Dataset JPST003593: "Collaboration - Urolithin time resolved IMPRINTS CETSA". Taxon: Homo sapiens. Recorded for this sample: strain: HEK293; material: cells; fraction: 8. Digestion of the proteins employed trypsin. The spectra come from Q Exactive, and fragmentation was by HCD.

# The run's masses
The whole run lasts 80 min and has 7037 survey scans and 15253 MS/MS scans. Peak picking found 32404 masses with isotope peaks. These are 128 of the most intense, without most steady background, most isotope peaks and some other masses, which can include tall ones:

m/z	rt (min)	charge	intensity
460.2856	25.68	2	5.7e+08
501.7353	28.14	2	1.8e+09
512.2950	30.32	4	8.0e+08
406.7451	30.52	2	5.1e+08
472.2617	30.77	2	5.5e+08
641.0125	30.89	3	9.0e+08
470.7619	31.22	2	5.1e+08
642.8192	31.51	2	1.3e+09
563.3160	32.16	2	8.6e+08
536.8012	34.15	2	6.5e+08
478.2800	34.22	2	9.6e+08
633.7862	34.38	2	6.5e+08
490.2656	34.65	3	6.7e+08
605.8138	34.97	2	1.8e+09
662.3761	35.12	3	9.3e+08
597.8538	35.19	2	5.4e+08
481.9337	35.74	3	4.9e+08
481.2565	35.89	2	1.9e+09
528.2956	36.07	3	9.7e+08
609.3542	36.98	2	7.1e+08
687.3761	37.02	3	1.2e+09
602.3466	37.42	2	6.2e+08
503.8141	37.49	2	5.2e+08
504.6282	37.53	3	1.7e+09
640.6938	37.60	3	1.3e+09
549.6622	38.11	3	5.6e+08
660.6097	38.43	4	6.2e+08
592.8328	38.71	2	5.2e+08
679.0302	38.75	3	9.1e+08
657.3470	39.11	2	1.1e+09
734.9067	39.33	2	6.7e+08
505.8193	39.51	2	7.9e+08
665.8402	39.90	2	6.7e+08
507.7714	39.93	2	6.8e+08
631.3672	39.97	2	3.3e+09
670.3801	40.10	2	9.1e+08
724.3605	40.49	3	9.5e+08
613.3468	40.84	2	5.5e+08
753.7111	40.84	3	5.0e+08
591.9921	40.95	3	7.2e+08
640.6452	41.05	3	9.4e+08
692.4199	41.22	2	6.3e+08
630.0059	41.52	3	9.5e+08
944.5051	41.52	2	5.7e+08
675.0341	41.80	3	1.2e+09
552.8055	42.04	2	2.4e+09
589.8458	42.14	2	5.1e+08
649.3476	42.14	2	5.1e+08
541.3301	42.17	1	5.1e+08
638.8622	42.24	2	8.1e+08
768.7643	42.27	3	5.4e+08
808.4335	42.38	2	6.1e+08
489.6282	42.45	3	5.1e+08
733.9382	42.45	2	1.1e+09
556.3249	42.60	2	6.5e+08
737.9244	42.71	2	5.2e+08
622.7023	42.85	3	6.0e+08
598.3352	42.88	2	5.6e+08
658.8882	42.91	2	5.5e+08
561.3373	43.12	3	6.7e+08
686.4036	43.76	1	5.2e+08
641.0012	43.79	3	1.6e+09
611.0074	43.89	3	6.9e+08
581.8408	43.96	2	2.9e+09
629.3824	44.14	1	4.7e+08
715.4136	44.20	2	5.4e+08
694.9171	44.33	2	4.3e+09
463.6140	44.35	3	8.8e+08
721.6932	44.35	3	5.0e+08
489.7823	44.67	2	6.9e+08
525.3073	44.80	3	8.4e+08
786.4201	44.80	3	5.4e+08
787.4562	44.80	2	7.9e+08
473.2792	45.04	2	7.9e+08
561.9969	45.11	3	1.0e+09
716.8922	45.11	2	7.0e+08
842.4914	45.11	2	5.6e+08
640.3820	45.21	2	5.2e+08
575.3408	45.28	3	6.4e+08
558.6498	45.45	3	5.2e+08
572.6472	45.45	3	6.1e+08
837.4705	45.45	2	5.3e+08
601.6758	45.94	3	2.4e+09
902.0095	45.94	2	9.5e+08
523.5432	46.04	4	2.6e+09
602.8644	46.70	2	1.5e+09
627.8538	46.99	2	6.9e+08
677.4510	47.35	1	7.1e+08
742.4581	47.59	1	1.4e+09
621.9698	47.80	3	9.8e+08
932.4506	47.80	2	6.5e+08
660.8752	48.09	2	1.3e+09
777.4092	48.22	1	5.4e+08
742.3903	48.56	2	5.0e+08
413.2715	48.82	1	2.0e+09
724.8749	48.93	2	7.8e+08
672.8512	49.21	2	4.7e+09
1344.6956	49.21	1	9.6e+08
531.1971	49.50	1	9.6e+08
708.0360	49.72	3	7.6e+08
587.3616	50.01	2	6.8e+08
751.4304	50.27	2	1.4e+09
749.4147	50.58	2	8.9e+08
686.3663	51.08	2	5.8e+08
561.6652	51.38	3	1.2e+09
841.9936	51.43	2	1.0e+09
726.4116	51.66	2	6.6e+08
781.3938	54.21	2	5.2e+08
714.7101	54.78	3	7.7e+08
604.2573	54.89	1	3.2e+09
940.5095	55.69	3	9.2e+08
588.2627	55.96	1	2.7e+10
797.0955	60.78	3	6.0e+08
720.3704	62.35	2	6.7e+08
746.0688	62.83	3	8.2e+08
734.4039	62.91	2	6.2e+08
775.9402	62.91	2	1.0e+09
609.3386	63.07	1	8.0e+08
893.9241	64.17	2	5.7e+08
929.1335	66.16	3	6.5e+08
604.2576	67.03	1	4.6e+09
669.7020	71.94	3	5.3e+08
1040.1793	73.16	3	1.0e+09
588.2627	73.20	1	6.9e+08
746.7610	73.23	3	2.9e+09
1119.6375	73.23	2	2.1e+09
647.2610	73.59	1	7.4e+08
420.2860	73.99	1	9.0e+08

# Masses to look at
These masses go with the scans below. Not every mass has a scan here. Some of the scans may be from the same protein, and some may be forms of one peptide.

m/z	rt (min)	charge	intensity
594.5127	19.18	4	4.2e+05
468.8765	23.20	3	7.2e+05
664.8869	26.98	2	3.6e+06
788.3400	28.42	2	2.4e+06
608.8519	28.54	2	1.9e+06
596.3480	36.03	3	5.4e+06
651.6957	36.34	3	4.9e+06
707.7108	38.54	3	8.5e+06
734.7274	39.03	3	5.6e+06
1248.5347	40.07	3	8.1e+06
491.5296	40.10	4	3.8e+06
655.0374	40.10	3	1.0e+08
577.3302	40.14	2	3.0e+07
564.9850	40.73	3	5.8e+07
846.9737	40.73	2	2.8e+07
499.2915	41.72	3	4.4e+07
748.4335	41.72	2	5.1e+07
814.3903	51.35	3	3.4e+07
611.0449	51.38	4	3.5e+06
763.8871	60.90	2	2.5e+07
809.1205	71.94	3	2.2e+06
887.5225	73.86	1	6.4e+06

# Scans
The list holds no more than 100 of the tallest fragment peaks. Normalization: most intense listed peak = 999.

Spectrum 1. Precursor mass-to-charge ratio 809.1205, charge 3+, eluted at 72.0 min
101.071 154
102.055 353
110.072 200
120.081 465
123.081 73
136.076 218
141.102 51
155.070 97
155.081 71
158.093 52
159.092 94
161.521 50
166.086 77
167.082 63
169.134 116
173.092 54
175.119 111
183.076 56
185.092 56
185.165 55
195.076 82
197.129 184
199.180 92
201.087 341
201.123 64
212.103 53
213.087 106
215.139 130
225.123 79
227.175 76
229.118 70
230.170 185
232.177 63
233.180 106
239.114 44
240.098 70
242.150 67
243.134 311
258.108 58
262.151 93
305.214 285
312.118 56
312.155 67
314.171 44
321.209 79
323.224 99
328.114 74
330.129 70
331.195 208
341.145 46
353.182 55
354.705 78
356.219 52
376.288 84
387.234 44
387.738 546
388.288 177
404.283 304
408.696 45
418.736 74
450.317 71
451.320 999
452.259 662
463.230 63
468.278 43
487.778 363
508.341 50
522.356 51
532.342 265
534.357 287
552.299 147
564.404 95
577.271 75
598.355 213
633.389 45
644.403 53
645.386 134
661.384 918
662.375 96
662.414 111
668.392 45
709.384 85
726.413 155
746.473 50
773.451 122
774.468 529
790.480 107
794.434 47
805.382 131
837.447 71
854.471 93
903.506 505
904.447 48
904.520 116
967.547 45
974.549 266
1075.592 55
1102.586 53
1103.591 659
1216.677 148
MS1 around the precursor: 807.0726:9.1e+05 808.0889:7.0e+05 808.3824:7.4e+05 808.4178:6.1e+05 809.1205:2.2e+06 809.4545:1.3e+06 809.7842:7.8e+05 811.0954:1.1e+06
Matched peaks: {"451.32": "y1 +K(+304.21)", "598.36": "y2 +M(+15.99)", "726.41": "y3 +Q", "854.47": "y4 +Q", "404.28": "b1 +(+304.21)-V", "532.34": "b2 +Q", "661.38": "b3 +E", "774.47": "b4 +L", "903.51": "b5 +E", "974.55": "b6 +A", "1103.59": "b7 +E", "1216.68": "b8 +L", "534.36": "y2-CH4SO", "662.41": "y3-CH4SO", "709.38": "y3-NH3", "790.48": "y4-CH4SO", "837.45": "y4-NH3", "376.29": "a1", "633.39": "a3", "746.47": "a4", "1075.59": "a7", "312.12": "int(EAE-H2O)", "314.17": "int(LEA)", "330.13": "int(EAE)", "356.22": "int(ELL)", "101.07": "immonium Q", "102.06": "immonium E", "305.21": "tag ion"}
Peptide: (+304.21)-VQELEAELLELQQM(+15.99)K(+304.21)
Estimated probability: 99%
Close rivals: nothing close

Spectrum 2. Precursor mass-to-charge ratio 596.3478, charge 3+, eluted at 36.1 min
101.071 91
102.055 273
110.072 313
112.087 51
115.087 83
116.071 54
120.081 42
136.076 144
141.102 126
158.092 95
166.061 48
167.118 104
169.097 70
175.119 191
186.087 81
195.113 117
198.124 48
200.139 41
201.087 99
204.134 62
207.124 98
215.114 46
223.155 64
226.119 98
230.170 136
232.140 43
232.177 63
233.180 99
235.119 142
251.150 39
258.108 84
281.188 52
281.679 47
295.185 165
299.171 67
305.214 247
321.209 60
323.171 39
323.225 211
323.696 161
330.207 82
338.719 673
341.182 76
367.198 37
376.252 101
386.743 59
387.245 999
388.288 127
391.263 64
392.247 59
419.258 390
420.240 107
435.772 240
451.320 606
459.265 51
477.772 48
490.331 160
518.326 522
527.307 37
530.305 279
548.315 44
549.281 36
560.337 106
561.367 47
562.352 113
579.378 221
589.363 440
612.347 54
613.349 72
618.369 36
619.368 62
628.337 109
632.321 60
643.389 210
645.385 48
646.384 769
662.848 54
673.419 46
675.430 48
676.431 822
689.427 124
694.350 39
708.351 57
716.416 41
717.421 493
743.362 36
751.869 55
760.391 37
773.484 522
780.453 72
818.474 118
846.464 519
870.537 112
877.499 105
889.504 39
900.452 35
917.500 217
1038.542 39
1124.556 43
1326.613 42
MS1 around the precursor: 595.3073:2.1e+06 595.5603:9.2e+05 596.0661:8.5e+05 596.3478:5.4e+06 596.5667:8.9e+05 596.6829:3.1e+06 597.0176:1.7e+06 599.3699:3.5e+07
Matched peaks: {"451.32": "y1 +K(+304.21)", "579.38": "y2 +Q", "676.43": "y3 +P", "338.72": "y3 2+", "773.48": "y4 +P", "387.25": "y4 2+", "870.54": "y5 +P", "435.77": "y5 2+", "419.26": "b1 +(+304.21)-N", "518.33": "b2 +V", "589.36": "b3 +A", "646.38": "b4 +G", "717.42": "b5 +A", "846.46": "b6 +E", "917.50": "b7 +A", "562.35": "y2-NH3", "281.68": "y2-NH3 2+", "330.21": "y3-NH3 2+", "391.26": "a1", "490.33": "a2", "561.37": "a3", "689.43": "a5", "818.47": "a6", "889.50": "a7", "141.10": "int(AP-CO)", "167.12": "int(PP-CO)", "169.10": "int(AP)", "195.11": "int(PP)", "198.12": "int(PQ-CO)", "201.09": "int(AE)", "226.12": "int(PQ)", "258.11": "int(GAE)", "299.17": "int(VAGA)", "323.17": "int(PPQ)", "101.07": "immonium Q", "102.06": "immonium E", "305.21": "tag ion"}
Peptide: (+304.21)-NVAGAEAPPPQK(+304.21)
Estimated probability: 99%
Close rivals: nothing close

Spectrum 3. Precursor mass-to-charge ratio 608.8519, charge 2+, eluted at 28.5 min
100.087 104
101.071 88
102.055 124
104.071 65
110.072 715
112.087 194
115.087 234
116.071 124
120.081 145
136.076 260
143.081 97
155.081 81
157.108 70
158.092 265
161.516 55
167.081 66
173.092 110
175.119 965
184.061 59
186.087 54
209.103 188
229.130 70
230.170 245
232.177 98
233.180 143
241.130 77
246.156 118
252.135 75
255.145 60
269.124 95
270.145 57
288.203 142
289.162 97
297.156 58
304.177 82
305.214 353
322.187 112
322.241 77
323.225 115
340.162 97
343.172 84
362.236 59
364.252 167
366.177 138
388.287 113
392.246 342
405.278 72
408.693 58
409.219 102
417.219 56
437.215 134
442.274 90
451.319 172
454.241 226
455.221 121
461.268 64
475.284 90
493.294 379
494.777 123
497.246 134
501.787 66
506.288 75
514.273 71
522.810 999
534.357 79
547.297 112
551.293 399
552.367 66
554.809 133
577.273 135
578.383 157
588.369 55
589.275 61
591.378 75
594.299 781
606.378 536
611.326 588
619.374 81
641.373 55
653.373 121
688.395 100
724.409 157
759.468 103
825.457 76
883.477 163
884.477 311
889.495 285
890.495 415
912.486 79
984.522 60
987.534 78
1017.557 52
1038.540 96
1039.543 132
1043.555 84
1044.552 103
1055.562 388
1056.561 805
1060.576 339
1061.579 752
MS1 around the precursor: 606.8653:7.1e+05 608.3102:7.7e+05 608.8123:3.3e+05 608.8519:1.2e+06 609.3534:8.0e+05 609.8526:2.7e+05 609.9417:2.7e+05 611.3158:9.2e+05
Matched peaks: {"175.12": "y1 +R", "246.16": "y2 +A", "417.22": "y4 +GN", "514.27": "y5 +P", "611.33": "y6 +P", "724.41": "y7 +L", "825.46": "y8 +T", "392.25": "b1 +(+304.21)-S", "493.29": "b2 +T", "606.38": "b3 +L", "157.11": "y1-H2O", "158.09": "y1-NH3", "229.13": "y2-NH3", "343.17": "y3-NH3", "497.25": "y5-NH3", "594.30": "y6-NH3", "475.28": "b2-H2O", "588.37": "b3-H2O", "364.25": "a1", "578.38": "a3", "252.14": "int(PPG)", "269.12": "int(PGN)", "340.16": "int(PGNA)", "366.18": "int(PPGN)", "437.22": "int(PPGNA)", "112.09": "immonium R-NH3", "305.21": "tag ion"}
Peptide: (+304.21)-STLPPGNAR
Estimated probability: 99%
Close rivals: nothing close

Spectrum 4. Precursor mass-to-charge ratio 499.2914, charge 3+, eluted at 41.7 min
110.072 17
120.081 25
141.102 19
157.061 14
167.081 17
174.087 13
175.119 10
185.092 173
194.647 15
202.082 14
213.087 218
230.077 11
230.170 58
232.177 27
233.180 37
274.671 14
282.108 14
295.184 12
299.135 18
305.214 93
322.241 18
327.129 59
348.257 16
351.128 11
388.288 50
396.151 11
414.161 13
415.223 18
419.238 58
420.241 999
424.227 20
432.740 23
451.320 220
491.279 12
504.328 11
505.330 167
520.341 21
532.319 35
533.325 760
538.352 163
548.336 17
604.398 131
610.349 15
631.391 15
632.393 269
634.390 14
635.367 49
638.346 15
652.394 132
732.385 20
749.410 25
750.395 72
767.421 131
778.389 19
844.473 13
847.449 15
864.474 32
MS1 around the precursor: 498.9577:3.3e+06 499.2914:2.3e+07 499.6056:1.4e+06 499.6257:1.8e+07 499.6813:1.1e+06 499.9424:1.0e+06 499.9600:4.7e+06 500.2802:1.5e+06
Matched peaks: {"451.32": "y1 +K(+304.21)", "538.35": "y2 +S", "652.39": "y3 +N", "767.42": "y4 +D", "864.47": "y5 +P", "432.74": "y5 2+", "420.24": "b1 +(+304.21)-D", "533.33": "b2 +L", "632.39": "b3 +V", "844.47": "b5 +PD", "520.34": "y2-H2O", "634.39": "y3-H2O", "635.37": "y3-NH3", "749.41": "y4-H2O", "750.40": "y4-NH3", "847.45": "y5-NH3", "424.23": "y5-NH3 2+", "505.33": "a2", "604.40": "a3", "174.09": "int(NS-CO)", "185.09": "int(PD-CO)", "202.08": "int(NS)", "213.09": "int(PD)", "230.08": "int(DN)", "327.13": "int(PDN)", "414.16": "int(PDNS)", "305.21": "tag ion"}
Peptide: (+304.21)-DLVPDNSK(+304.21)
Estimated probability: 99%
Close rivals: nothing close

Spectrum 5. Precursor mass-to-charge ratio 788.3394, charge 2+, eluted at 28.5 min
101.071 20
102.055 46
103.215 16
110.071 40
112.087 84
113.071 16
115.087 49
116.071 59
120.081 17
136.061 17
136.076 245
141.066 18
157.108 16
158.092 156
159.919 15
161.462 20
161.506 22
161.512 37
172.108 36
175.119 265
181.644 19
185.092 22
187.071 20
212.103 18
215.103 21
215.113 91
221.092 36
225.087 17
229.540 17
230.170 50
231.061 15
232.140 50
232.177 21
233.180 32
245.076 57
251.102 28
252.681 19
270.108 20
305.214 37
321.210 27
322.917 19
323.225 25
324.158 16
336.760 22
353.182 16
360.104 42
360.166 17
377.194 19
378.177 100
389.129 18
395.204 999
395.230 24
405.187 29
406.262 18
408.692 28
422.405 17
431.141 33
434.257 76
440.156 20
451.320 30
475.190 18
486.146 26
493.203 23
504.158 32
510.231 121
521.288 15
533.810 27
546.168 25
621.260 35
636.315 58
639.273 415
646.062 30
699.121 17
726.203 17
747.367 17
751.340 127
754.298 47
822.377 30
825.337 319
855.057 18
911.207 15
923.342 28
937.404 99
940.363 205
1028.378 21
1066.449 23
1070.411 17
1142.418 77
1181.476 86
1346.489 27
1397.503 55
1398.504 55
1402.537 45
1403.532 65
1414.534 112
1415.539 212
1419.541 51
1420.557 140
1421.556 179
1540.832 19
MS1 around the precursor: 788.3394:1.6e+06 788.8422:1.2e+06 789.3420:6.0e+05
Matched peaks: {"175.12": "y1 +R", "232.14": "y2 +G", "395.20": "y3 +Y", "510.23": "y4 +D", "639.27": "y5 +E", "754.30": "y6 +D", "825.34": "y7 +A", "940.36": "y8 +D", "1142.42": "y10 +SD", "434.26": "b1 +(+304.21)-E", "521.29": "b2 +S", "636.32": "b3 +D", "751.34": "b4 +D", "822.38": "b5 +A", "937.40": "b6 +D", "1066.45": "b7 +E", "1181.48": "b8 +D", "157.11": "y1-H2O", "158.09": "y1-NH3", "215.11": "y2-NH3", "377.19": "y3-H2O", "378.18": "y3-NH3", "493.20": "y4-NH3", "621.26": "y5-H2O", "923.34": "y8-NH3", "406.26": "a1", "187.07": "int(DA)", "221.09": "int(YG)", "231.06": "int(DD)", "245.08": "int(DE)", "360.10": "int(DED)", "389.13": "int(SDDA)", "431.14": "int(DADE)", "102.06": "immonium E", "112.09": "immonium R-NH3", "136.08": "immonium Y", "305.21": "tag ion"}
Peptide: (+304.21)-ESDDADEDYGR
Estimated probability: 99%
Close rivals: nothing close

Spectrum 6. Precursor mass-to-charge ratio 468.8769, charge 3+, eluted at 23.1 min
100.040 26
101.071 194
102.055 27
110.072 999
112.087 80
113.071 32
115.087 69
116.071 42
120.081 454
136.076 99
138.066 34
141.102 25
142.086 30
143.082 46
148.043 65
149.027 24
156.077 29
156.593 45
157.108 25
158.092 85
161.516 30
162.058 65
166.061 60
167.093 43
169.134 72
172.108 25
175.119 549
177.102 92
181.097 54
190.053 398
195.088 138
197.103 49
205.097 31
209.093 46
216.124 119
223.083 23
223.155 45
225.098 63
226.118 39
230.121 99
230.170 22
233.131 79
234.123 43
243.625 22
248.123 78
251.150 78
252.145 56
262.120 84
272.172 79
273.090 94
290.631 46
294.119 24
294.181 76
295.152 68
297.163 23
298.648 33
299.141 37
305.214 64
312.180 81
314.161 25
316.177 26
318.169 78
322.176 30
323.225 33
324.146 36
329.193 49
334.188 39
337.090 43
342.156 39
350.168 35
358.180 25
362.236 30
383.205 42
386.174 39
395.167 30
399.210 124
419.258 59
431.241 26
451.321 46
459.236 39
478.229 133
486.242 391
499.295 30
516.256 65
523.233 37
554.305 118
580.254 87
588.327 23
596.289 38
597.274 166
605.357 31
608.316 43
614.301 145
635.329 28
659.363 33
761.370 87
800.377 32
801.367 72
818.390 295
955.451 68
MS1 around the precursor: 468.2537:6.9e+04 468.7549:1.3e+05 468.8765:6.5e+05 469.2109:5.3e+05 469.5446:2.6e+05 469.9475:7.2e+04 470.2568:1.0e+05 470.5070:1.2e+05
Matched peaks: {"175.12": "y1 +R", "312.18": "y2 +H", "156.59": "y2 2+", "399.21": "y3 +S", "486.24": "y4 +S", "243.63": "y4 2+", "614.30": "y5 +Q", "761.37": "y6 +F", "818.39": "y7 +G", "955.45": "y8 +H", "478.23": "y8 2+", "190.05": "b1 +(+42.01)-M(+15.99)", "337.09": "b2 +M(+15.99)", "294.12": "b4 2+ +IH", "157.11": "y1-H2O", "158.09": "y1-NH3", "295.15": "y2-NH3", "596.29": "y5-H2O", "597.27": "y5-NH3", "298.65": "y5-H2O 2+", "299.14": "y5-NH3 2+", "800.38": "y7-H2O", "801.37": "y7-NH3", "273.09": "b2-CH4SO", "386.17": "b3-CH4SO", "523.23": "b4-CH4SO", "580.25": "b5-CH4SO", "162.06": "a1", "167.09": "int(HG-CO)", "177.10": "int(GF-CO)", "195.09": "int(HG)", "197.10": "int(SH-CO)", "205.10": "int(GF)", "223.16": "int(IH-CO)", "225.10": "int(SH)", "251.15": "int(IH)", "342.16": "int(HGF)", "101.07": "immonium Q", "110.07": "immonium H", "112.09": "immonium R-NH3", "120.08": "immonium F"}
Peptide: (+42.01)-M(+15.99)M(+15.99)IHGFQSSHR
Estimated probability: 99%
Close rivals: nothing close

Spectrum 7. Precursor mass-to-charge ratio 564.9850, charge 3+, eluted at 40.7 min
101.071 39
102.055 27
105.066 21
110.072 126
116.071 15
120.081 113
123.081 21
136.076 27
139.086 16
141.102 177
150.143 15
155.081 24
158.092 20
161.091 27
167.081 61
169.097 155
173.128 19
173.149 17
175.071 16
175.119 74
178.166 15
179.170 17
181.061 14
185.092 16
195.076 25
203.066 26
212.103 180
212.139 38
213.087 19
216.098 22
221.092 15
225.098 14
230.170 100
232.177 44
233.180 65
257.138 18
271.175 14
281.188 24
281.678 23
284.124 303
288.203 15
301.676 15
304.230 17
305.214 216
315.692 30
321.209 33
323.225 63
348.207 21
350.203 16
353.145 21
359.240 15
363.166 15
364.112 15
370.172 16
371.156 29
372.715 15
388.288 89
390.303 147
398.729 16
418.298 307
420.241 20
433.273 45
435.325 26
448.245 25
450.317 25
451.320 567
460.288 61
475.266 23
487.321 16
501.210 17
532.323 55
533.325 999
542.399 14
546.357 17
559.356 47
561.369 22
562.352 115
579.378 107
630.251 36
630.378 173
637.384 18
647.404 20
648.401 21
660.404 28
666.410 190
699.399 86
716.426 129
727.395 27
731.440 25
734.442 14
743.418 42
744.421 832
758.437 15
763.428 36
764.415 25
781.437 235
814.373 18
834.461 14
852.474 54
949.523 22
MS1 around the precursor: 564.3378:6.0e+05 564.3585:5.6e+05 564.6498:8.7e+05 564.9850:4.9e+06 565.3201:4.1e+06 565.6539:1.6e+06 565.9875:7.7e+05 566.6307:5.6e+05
Matched peaks: {"451.32": "y1 +K(+304.21)", "579.38": "y2 +Q", "666.41": "y3 +S", "781.44": "y4 +D", "852.47": "y5 +A", "949.52": "y6 +P", "475.27": "y6 2+", "418.30": "b1 +(+304.21)-I", "533.33": "b2 +D", "630.38": "b3 +P", "744.42": "b4 +N", "561.37": "y2-H2O", "562.35": "y2-NH3", "281.68": "y2-NH3 2+", "648.40": "y3-H2O", "763.43": "y4-H2O", "764.42": "y4-NH3", "834.46": "y5-H2O", "727.40": "b4-NH3", "390.30": "a1", "716.43": "a4", "141.10": "int(PA-CO)", "169.10": "int(PA)", "175.07": "int(DS-CO)", "185.09": "int(DP-CO)", "203.07": "int(DS)", "212.10": "int(PN)", "213.09": "int(DP)", "216.10": "int(SQ)", "284.12": "int(PAD)", "371.16": "int(PADS)", "101.07": "immonium Q", "305.21": "tag ion"}
Peptide: (+304.21)-IDPNPADSQK(+304.21)
Estimated probability: 99%
Close rivals: nothing close

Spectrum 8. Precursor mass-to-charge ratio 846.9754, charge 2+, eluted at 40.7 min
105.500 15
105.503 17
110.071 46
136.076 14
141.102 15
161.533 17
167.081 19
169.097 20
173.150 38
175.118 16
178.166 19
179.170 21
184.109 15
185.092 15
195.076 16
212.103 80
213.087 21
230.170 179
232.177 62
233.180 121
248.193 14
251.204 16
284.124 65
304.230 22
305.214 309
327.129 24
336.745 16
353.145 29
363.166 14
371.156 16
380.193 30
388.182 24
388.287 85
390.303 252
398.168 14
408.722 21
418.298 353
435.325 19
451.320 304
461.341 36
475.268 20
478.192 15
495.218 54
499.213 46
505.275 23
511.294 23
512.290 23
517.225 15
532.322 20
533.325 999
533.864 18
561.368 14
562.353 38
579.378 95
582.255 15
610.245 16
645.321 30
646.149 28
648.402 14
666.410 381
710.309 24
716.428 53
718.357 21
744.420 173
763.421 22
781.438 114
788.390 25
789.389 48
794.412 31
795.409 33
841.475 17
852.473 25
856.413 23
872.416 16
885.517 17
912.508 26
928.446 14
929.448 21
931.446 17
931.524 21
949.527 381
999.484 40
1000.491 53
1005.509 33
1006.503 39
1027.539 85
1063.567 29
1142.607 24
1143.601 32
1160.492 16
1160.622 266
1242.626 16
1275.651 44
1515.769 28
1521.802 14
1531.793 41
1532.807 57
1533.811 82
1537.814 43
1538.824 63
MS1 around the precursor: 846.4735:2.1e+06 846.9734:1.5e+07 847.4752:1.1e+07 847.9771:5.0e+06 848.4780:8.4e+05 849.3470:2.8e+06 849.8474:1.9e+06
Same neutral mass as scan 7, at another charge and at about the same time. Recurring here: scan 7's b4, y1, y2, y3, y4, y5, y6 and y6 2+.
Matched peaks: {"451.32": "y1 +K(+304.21)", "579.38": "y2 +Q", "666.41": "y3 +S", "781.44": "y4 +D", "852.47": "y5 +A", "949.53": "y6 +P", "475.27": "y6 2+", "1063.57": "y7 +N", "1160.62": "y8 +P", "1275.65": "y9 +D", "418.30": "b1 +(+304.21)-I", "533.33": "b2 +D", "744.42": "b4 +PN", "841.48": "b5 +P", "912.51": "b6 +A", "1027.54": "b7 +D", "1242.63": "b9 +SQ", "561.37": "y2-H2O", "562.35": "y2-NH3", "648.40": "y3-H2O", "763.42": "y4-H2O", "931.52": "y6-H2O", "1142.61": "y8-H2O", "1143.60": "y8-NH3", "390.30": "a1", "716.43": "a4", "141.10": "int(PA-CO)", "169.10": "int(PA)", "184.11": "int(PN-CO)", "185.09": "int(DP-CO)", "212.10": "int(PN)", "213.09": "int(DP)", "284.12": "int(PAD)", "327.13": "int(DPN)", "371.16": "int(PADS)", "380.19": "int(PNPA)", "398.17": "int(NPAD)", "495.22": "int(PNPAD)", "499.21": "int(PADSQ)", "582.26": "int(PNPADS)", "305.21": "tag ion"}
Peptide: (+304.21)-IDPNPADSQK(+304.21)
Estimated probability: 99%
Close rivals: nothing close

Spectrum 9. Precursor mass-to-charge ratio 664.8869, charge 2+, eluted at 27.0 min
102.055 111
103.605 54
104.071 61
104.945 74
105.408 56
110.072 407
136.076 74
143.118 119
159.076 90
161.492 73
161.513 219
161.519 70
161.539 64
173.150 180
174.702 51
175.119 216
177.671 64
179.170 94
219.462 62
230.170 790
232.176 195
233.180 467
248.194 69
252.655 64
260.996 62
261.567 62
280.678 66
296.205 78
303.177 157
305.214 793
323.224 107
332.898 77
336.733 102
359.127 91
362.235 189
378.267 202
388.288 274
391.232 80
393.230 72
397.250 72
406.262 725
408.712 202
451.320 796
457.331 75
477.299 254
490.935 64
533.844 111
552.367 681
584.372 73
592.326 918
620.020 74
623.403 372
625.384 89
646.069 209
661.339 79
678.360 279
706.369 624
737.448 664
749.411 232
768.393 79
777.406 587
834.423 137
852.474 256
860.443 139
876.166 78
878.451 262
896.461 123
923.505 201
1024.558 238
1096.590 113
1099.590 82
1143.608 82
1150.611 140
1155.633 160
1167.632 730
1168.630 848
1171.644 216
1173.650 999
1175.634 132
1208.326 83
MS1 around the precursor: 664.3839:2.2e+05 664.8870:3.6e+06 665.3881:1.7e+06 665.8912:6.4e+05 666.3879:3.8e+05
Matched peaks: {"451.32": "y1 +K(+304.21)", "552.37": "y2 +T", "623.40": "y3 +A", "737.45": "y4 +N", "852.47": "y5 +D", "923.51": "y6 +A", "406.26": "b1 +(+304.21)-T", "477.30": "b2 +A", "592.33": "b3 +D", "706.37": "b4 +N", "777.41": "b5 +A", "878.45": "b6 +T", "860.44": "b6-H2O", "378.27": "a1", "749.41": "a5", "305.21": "tag ion"}
Peptide: (+304.21)-TADNATK(+304.21)
Estimated probability: 99%
Close rivals: nothing close

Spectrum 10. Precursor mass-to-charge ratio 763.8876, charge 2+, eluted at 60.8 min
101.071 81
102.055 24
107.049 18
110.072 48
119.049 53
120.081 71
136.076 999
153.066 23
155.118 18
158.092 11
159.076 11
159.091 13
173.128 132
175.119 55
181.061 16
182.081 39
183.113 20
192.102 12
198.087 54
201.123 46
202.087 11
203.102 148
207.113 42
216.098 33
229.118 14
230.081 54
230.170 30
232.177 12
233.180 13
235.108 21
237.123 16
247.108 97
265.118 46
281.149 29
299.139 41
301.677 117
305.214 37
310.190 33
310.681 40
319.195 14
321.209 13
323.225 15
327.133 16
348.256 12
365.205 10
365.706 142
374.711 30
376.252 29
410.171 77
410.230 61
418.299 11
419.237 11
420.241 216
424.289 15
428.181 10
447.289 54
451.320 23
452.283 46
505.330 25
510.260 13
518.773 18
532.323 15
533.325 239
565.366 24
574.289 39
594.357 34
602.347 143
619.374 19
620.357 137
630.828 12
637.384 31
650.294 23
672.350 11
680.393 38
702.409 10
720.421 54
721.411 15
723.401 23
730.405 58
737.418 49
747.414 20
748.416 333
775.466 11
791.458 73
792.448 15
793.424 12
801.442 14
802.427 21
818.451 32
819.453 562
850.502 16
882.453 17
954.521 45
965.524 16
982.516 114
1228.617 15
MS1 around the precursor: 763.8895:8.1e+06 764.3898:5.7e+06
Matched peaks: {"182.08": "y1 +Y", "281.15": "y2 +V", "420.24": "b1 +(+304.21)-D", "533.33": "b2 +I", "620.36": "b3 +S", "748.42": "b4 +Q", "819.45": "b5 +A", "982.52": "b6 +Y", "602.35": "b3-H2O", "730.41": "b4-H2O", "801.44": "b5-H2O", "802.43": "b5-NH3", "1228.62": "b8-H2O", "505.33": "a2", "720.42": "a4", "791.46": "a5", "954.52": "a6", "173.13": "int(IS-CO)", "183.11": "int(IS-H2O)", "198.09": "int(SQ-H2O)", "201.12": "int(IS)", "207.11": "int(AY-CO)", "216.10": "int(SQ)", "235.11": "int(AY)", "237.12": "int(YT-CO)", "247.11": "int(YT-H2O)", "265.12": "int(YT)", "299.14": "int(YY-CO)", "327.13": "int(YY)", "410.17": "int(YYT-H2O)", "428.18": "int(YYT)", "101.07": "immonium Q", "136.08": "immonium Y", "305.21": "tag ion"}
Peptide: (+304.21)-DISQAYYTVY
Estimated probability: 99%
Close rivals: nothing close

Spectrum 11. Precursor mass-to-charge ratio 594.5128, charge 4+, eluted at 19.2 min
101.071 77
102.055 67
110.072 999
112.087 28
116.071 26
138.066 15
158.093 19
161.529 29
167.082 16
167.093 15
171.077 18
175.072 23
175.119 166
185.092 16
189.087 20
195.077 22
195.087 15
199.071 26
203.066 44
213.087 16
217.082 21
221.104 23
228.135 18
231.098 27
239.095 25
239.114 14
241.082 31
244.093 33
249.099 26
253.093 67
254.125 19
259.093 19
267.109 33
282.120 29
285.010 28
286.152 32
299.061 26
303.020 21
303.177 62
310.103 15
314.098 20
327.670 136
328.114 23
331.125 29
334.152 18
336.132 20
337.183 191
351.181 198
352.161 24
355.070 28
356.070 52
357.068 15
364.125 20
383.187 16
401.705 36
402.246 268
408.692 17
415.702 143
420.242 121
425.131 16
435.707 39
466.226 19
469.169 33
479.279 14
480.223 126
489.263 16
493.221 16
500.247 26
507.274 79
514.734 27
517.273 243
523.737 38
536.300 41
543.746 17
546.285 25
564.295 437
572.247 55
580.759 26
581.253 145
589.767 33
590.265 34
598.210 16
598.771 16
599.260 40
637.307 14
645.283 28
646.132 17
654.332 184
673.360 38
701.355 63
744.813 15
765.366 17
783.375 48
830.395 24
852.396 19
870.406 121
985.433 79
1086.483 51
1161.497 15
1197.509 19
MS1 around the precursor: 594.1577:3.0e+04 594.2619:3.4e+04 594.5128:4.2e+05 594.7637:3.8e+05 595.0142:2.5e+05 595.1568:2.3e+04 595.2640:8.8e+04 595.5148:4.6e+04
Matched peaks: {"175.12": "y1 +R", "303.18": "y2 +Q", "402.25": "y3 +V", "517.27": "y4 +D", "654.33": "y5 +H", "327.67": "y5 2+", "783.38": "y6 +E", "870.41": "y7 +S", "435.71": "y7 2+", "985.43": "y8 +D", "493.22": "y8 2+", "1086.48": "y9 +T", "543.75": "y9 2+", "420.24": "b1 +(+304.21)-D", "507.27": "b2 +S", "564.30": "b3 +G", "701.36": "b4 +H", "351.18": "b4 2+", "830.40": "b5 +E", "415.70": "b5 2+", "480.22": "b6 2+ +E", "523.74": "b7 2+ +S", "1161.50": "b8 +D", "581.25": "b8 2+", "645.28": "b9 2+ +Q", "158.09": "y1-NH3", "286.15": "y2-NH3", "500.25": "y4-NH3", "637.31": "y5-NH3", "765.37": "y6-H2O", "383.19": "y6-H2O 2+", "852.40": "y7-H2O", "1197.51": "y10-NH3", "598.77": "y10-H2O 2+", "599.26": "y10-NH3 2+", "489.26": "b2-H2O", "546.29": "b3-H2O", "514.73": "b7-H2O 2+", "572.25": "b8-H2O 2+", "744.81": "b11-NH3 2+", "479.28": "a2", "536.30": "a3", "673.36": "a4", "167.09": "int(GH-CO)", "175.07": "int(SD-CO)", "189.09": "int(ES-CO)", "195.09": "int(GH)", "199.07": "int(ES-H2O)", "203.07": "int(SD)", "217.08": "int(ES)", "228.14": "int(VQ)", "231.10": "int(EE-CO)", "239.11": "int(HE-CO)", "241.08": "int(EE-H2O)", "244.09": "int(DQ)", "249.10": "int(HE-H2O)", "253.09": "int(HD)", "259.09": "int(EE)", "267.11": "int(HE)", "282.12": "int(SGH)", "331.13": "int(SDQ)", "352.16": "int(HDV)", "469.17": "int(DSEH)", "101.07": "immonium Q", "102.06": "immonium E", "110.07": "immonium H", "112.09": "immonium R-NH3"}
Peptide: (+304.21)-DSGHEESDQTDSEHDVQR
Estimated probability: 99%
Close rivals: nothing close

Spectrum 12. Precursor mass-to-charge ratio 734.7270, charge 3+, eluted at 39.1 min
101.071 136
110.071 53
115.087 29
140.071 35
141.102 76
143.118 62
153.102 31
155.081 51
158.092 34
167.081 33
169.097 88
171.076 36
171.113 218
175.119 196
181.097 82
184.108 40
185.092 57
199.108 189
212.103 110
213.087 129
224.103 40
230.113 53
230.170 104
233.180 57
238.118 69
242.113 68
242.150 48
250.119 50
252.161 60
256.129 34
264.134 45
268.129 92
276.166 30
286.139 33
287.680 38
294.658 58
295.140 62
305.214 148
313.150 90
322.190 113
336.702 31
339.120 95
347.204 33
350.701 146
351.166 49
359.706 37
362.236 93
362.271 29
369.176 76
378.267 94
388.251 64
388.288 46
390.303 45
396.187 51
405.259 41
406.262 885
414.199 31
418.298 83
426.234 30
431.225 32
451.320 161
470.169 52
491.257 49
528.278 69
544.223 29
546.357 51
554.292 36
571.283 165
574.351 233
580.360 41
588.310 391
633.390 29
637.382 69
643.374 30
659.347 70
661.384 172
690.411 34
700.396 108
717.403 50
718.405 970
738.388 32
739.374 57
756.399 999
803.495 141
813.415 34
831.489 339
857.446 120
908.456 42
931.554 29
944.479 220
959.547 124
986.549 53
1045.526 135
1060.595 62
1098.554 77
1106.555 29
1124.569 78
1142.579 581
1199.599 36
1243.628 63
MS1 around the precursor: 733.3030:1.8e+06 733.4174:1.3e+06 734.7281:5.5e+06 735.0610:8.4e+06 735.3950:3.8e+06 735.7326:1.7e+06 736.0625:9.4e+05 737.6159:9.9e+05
Matched peaks: {"175.12": "y1 +R", "276.17": "y2 +T", "347.20": "y3 +A", "491.26": "y5 +GS", "588.31": "y6 +P", "294.66": "y6 2+", "659.35": "y7 +A", "756.40": "y8 +P", "857.45": "y9 +T", "944.48": "y10 +S", "1045.53": "y11 +T", "1142.58": "y12 +P", "1243.63": "y13 +T", "406.26": "b1 +(+304.21)-T", "574.35": "b3 +PA", "661.38": "b4 +S", "718.41": "b5 +G", "831.49": "b6 +L", "959.55": "b7 +Q", "1060.60": "b8 +T", "158.09": "y1-NH3", "571.28": "y6-NH3", "738.39": "y8-H2O", "739.37": "y8-NH3", "1124.57": "y12-H2O", "643.37": "b4-H2O", "700.40": "b5-H2O", "378.27": "a1", "546.36": "a3", "633.39": "a4", "690.41": "a5", "803.50": "a6", "931.55": "a7", "141.10": "int(PA-CO)", "143.12": "int(GL-CO)", "155.08": "int(PG)", "169.10": "int(PA)", "171.11": "int(GL)", "181.10": "int(TP-H2O)", "199.11": "int(TP)", "212.10": "int(QT-H2O)", "224.10": "int(PGS-H2O)", "230.11": "int(QT)", "238.12": "int(PAS-H2O)", "242.11": "int(PGS)", "242.15": "int(LQ)", "256.13": "int(PAS)", "268.13": "int(PTS-H2O)", "286.14": "int(PTS)", "313.15": "int(PASG)", "414.20": "int(PGSAT)", "426.23": "int(PASGL)", "554.29": "int(PASGLQ)", "101.07": "immonium Q", "305.21": "tag ion"}
Peptide: (+304.21)-TPASGLQTPTSTPAPGSATR
Estimated probability: 99%
Close rivals: nothing close

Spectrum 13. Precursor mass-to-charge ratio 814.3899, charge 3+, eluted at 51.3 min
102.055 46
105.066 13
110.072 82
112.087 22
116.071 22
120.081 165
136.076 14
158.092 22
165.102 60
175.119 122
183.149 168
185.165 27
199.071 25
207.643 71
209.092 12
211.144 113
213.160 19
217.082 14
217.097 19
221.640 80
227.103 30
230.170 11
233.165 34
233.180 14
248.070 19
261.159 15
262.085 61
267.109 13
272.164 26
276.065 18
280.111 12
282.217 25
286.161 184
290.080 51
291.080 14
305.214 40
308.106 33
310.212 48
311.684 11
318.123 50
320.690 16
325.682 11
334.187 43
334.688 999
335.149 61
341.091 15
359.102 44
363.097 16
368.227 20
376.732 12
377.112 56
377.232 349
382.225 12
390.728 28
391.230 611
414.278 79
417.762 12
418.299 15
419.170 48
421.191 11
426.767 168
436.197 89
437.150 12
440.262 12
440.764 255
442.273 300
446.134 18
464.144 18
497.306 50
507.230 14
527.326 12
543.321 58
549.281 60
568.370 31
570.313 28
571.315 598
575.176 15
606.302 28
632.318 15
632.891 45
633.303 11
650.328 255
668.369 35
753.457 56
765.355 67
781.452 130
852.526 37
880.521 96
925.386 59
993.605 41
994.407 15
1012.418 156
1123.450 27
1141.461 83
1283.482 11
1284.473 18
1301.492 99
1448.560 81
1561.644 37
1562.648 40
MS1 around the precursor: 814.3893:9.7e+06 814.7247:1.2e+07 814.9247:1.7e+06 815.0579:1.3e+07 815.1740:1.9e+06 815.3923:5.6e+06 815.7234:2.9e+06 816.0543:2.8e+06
Matched peaks: {"175.12": "y1 +R", "335.15": "y2 +C(+57.02)", "436.20": "y3 +T", "549.28": "y4 +L", "650.33": "y5 +T", "765.36": "y6 +D", "925.39": "y7 +C(+57.02)", "1012.42": "y8 +S", "1141.46": "y9 +E", "1301.49": "y10 +C(+57.02)", "1448.56": "y11 +F", "1561.64": "y12 +L", "442.27": "b1 +(+304.21)-H", "221.64": "b1 2+", "571.32": "b2 +E", "286.16": "b2 2+", "668.37": "b3 +P", "334.69": "b3 2+", "781.45": "b4 +L", "391.23": "b4 2+", "880.52": "b5 +V", "440.76": "b5 2+", "993.61": "b6 +L", "497.31": "b6 2+", "158.09": "y1-NH3", "318.12": "y2-NH3", "419.17": "y3-NH3", "632.32": "y5-H2O", "633.30": "y5-NH3", "994.41": "y8-H2O", "1123.45": "y9-H2O", "1283.48": "y10-H2O", "1284.47": "y10-NH3", "325.68": "b3-H2O 2+", "382.23": "b4-H2O 2+", "414.28": "a1", "543.32": "a2", "753.46": "a4", "852.53": "a5", "183.15": "int(PL-CO)", "185.17": "int(LV-CO)", "199.07": "int(ES-H2O)", "209.09": "int(EP-H2O)", "211.14": "int(PL)", "213.16": "int(LV)", "217.08": "int(ES)", "227.10": "int(EP)", "233.17": "int(LF-CO)", "248.07": "int(SC(+57.02))", "261.16": "int(LF)", "262.09": "int(TC(+57.02))", "276.07": "int(C(+57.02)D)", "280.11": "int(FC(+57.02)-CO)", "290.08": "int(C(+57.02)E)", "308.11": "int(FC(+57.02))", "310.21": "int(PLV)", "359.10": "int(C(+57.02)ES-H2O)", "363.10": "int(SC(+57.02)D)", "377.11": "int(C(+57.02)ES)", "421.19": "int(LFC(+57.02))", "437.15": "int(FC(+57.02)E)", "464.14": "int(SC(+57.02)DT)", "102.06": "immonium E", "110.07": "immonium H", "112.09": "immonium R-NH3", "120.08": "immonium F", "305.21": "tag ion", "1562.65": "y12 iso1"}
Peptide: (+304.21)-HEPLVLFC(+57.02)ESC(+57.02)DTLTC(+57.02)R
Estimated probability: 99%
Close rivals: nothing close

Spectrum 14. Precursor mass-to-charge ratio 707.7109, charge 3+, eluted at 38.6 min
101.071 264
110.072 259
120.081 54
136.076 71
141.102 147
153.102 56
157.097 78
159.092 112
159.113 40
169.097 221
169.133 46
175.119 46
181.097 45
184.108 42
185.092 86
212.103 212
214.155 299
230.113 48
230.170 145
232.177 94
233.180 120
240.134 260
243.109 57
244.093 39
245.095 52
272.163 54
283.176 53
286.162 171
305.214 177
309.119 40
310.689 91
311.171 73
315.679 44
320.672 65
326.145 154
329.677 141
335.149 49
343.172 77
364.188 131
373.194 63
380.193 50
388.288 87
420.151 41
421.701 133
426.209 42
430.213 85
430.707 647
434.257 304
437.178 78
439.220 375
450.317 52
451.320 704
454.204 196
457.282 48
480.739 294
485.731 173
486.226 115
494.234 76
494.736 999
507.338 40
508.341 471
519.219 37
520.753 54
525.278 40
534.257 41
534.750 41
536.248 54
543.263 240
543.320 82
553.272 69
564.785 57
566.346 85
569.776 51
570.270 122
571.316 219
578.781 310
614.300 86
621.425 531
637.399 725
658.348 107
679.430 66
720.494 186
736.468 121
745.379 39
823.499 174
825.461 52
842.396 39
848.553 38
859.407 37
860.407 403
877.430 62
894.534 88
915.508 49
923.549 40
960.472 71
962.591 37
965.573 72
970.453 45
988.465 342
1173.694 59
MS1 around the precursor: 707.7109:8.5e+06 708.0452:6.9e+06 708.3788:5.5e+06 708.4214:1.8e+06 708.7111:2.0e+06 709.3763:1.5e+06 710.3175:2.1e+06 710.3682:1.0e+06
Matched peaks: {"451.32": "y1 +K(+304.21)", "637.40": "y2 +W", "736.47": "y3 +V", "823.50": "y4 +S", "894.53": "y5 +A", "965.57": "y6 +A", "434.26": "b1 +(+304.21)-E", "571.32": "b2 +H", "286.16": "b2 2+", "658.35": "b3 +S", "329.68": "b3 2+", "745.38": "b4 +S", "373.19": "b4 2+", "860.41": "b5 +D", "430.71": "b5 2+", "988.47": "b6 +Q", "494.74": "b6 2+", "543.26": "b7 2+ +P", "578.78": "b8 2+ +A", "614.30": "b9 2+ +A", "310.69": "y2-NH3 2+", "320.67": "b3-H2O 2+", "364.19": "b4-H2O 2+", "842.40": "b5-H2O", "421.70": "b5-H2O 2+", "970.45": "b6-H2O", "485.73": "b6-H2O 2+", "486.23": "b6-NH3 2+", "534.26": "b7-H2O 2+", "534.75": "b7-NH3 2+", "569.78": "b8-H2O 2+", "570.27": "b8-NH3 2+", "543.32": "a2", "960.47": "a6", "141.10": "int(PA-CO)", "169.10": "int(PA)", "212.10": "int(AAS-H2O)", "230.11": "int(AAS)", "240.13": "int(PAA)", "244.09": "int(DQ)", "311.17": "int(PAAA)", "101.07": "immonium Q", "110.07": "immonium H", "159.09": "immonium W", "305.21": "tag ion"}
Peptide: (+304.21)-EHSSDQPAAASVWK(+304.21)
Estimated probability: 99%
Close rivals: nothing close

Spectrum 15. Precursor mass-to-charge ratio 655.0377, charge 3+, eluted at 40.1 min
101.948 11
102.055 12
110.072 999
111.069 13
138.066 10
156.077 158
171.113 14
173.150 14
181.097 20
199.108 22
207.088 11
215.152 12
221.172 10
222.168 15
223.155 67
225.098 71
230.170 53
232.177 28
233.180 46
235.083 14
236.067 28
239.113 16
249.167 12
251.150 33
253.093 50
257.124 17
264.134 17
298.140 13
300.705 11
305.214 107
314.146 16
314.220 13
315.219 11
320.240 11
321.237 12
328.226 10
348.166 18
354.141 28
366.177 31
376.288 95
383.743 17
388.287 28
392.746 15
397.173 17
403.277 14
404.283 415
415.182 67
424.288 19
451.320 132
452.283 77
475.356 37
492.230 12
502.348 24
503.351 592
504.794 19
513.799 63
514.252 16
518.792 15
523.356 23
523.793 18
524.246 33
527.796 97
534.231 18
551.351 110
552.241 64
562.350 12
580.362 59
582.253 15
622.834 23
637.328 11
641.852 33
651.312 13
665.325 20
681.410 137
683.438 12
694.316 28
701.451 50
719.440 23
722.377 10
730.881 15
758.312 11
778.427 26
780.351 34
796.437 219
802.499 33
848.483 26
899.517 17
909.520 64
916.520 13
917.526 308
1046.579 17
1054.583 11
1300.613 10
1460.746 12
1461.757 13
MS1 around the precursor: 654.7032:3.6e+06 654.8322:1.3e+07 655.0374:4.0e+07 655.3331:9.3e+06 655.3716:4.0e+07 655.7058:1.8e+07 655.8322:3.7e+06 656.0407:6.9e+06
Matched peaks: {"451.32": "y1 +K(+304.21)", "580.36": "y2 +E", "681.41": "y3 +T", "796.44": "y4 +D", "909.52": "y5 +I", "1046.58": "y6 +H", "523.79": "y6 2+", "1460.75": "y10", "730.88": "y10 2+", "404.28": "b1 +(+304.21)-V", "503.35": "b2 +V", "701.45": "b4 +PT", "802.50": "b5 +T", "917.53": "b6 +D", "1054.58": "b7 +H", "527.80": "b7 2+", "641.85": "b9 2+ +ID", "562.35": "y2-H2O", "778.43": "y4-H2O", "683.44": "b4-H2O", "899.52": "b6-H2O", "518.79": "b7-H2O 2+", "376.29": "a1", "475.36": "a2", "171.11": "int(PT-CO)", "181.10": "int(PT-H2O)", "199.11": "int(PT)", "223.16": "int(HI-CO)", "225.10": "int(DH-CO)", "251.15": "int(HI)", "253.09": "int(DH)", "354.14": "int(TDH)", "366.18": "int(DHI)", "415.18": "int(PTTD)", "552.24": "int(PTTDH)", "665.33": "int(PTTDHI)", "102.06": "immonium E", "110.07": "immonium H", "305.21": "tag ion", "1461.76": "y10 iso1"}
Peptide: (+304.21)-VVPTTDHIDTEK(+304.21)
Estimated probability: 99%
Close rivals: nothing close

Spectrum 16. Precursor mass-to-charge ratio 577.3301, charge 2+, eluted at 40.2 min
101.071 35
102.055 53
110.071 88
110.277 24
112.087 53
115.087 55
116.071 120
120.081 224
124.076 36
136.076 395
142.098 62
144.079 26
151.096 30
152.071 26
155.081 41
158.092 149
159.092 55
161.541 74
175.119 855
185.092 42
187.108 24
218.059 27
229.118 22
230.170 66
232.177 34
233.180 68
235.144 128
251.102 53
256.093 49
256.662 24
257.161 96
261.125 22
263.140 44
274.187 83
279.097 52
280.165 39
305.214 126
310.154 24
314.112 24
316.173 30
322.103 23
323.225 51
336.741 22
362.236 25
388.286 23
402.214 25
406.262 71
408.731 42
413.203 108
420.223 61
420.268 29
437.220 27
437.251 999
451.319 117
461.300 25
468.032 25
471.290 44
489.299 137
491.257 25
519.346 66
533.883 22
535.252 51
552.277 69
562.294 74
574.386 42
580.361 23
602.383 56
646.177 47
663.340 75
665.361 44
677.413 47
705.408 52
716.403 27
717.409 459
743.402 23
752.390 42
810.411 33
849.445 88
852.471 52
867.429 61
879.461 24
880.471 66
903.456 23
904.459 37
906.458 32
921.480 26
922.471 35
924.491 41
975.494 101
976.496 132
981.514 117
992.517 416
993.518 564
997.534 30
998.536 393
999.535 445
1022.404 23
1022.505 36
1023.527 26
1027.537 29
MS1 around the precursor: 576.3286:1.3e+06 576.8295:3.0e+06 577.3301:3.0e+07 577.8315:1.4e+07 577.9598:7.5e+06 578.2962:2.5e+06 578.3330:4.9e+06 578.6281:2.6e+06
Matched peaks: {"175.12": "y1 +R", "274.19": "y2 +V", "437.25": "y3 +Y", "552.28": "y4 +D", "665.36": "y5 +I", "752.39": "y6 +S", "489.30": "b2 +(+304.21)-PS", "602.38": "b3 +I", "717.41": "b4 +D", "880.47": "b5 +Y", "158.09": "y1-NH3", "257.16": "y2-NH3", "420.22": "y3-NH3", "535.25": "y4-NH3", "471.29": "b2-H2O", "461.30": "a2", "574.39": "a3", "112.09": "immonium R-NH3", "136.08": "immonium Y", "305.21": "tag ion"}
Peptide: (+304.21)-PSIDYVR
Estimated probability: 99%
Close rivals: nothing close

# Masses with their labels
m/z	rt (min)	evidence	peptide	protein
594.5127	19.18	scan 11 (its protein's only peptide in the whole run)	(+304.21)-DSGHEESDQTDSEHDVQR	PCDH19 (rests on one peptide)
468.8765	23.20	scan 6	(+42.01)-M(+15.99)M(+15.99)IHGFQSSHR	TIPRL
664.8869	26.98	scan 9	(+304.21)-TADNATK(+304.21)	RTRAF
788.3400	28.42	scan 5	(+304.21)-ESDDADEDYGR	NUCKS1
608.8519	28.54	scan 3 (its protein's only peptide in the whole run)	(+304.21)-STLPPGNAR	NBDY (rests on one peptide)
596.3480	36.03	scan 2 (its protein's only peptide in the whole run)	(+304.21)-NVAGAEAPPPQK(+304.21)	METTL1 (rests on one peptide)
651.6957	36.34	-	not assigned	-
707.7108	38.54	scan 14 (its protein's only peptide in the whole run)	(+304.21)-EHSSDQPAAASVWK(+304.21)	MAEA (rests on one peptide)
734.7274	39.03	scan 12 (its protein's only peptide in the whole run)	(+304.21)-TPASGLQTPTSTPAPGSATR	ESS2 (rests on one peptide)
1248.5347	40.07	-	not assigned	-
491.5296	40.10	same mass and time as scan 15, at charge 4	(+304.21)-VVPTTDHIDTEK(+304.21)	TIPRL
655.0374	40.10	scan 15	(+304.21)-VVPTTDHIDTEK(+304.21)	TIPRL
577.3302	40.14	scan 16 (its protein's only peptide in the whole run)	(+304.21)-PSIDYVR	LANCL2 (rests on one peptide)
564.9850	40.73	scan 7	(+304.21)-IDPNPADSQK(+304.21)	TIPRL
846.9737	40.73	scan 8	(+304.21)-IDPNPADSQK(+304.21)	TIPRL
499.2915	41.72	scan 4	(+304.21)-DLVPDNSK(+304.21)	RTRAF
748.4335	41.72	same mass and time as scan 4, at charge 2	(+304.21)-DLVPDNSK(+304.21)	RTRAF
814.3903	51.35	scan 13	(+304.21)-HEPLVLFC(+57.02)ESC(+57.02)DTLTC(+57.02)R	TRIM28
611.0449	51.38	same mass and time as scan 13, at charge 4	(+304.21)-HEPLVLFC(+57.02)ESC(+57.02)DTLTC(+57.02)R	TRIM28
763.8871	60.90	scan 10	(+304.21)-DISQAYYTVY	ANXA3
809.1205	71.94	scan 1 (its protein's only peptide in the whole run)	(+304.21)-VQELEAELLELQQM(+15.99)K(+304.21)	CDR2L (rests on one peptide)
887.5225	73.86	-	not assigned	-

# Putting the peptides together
- Scans 4 and 9: 2 peptides of RNA transcription, translation and transport factor protein (RTRAF, Q9Y224). These scans cover residues 101-115 of its 244 residues.
- Scans 6, 7, 8 and 15: 3 peptides of TIP41-like protein (TIPRL, O75663). These scans cover residues 1-11, 129-140 and 258-267 of its 272 residues.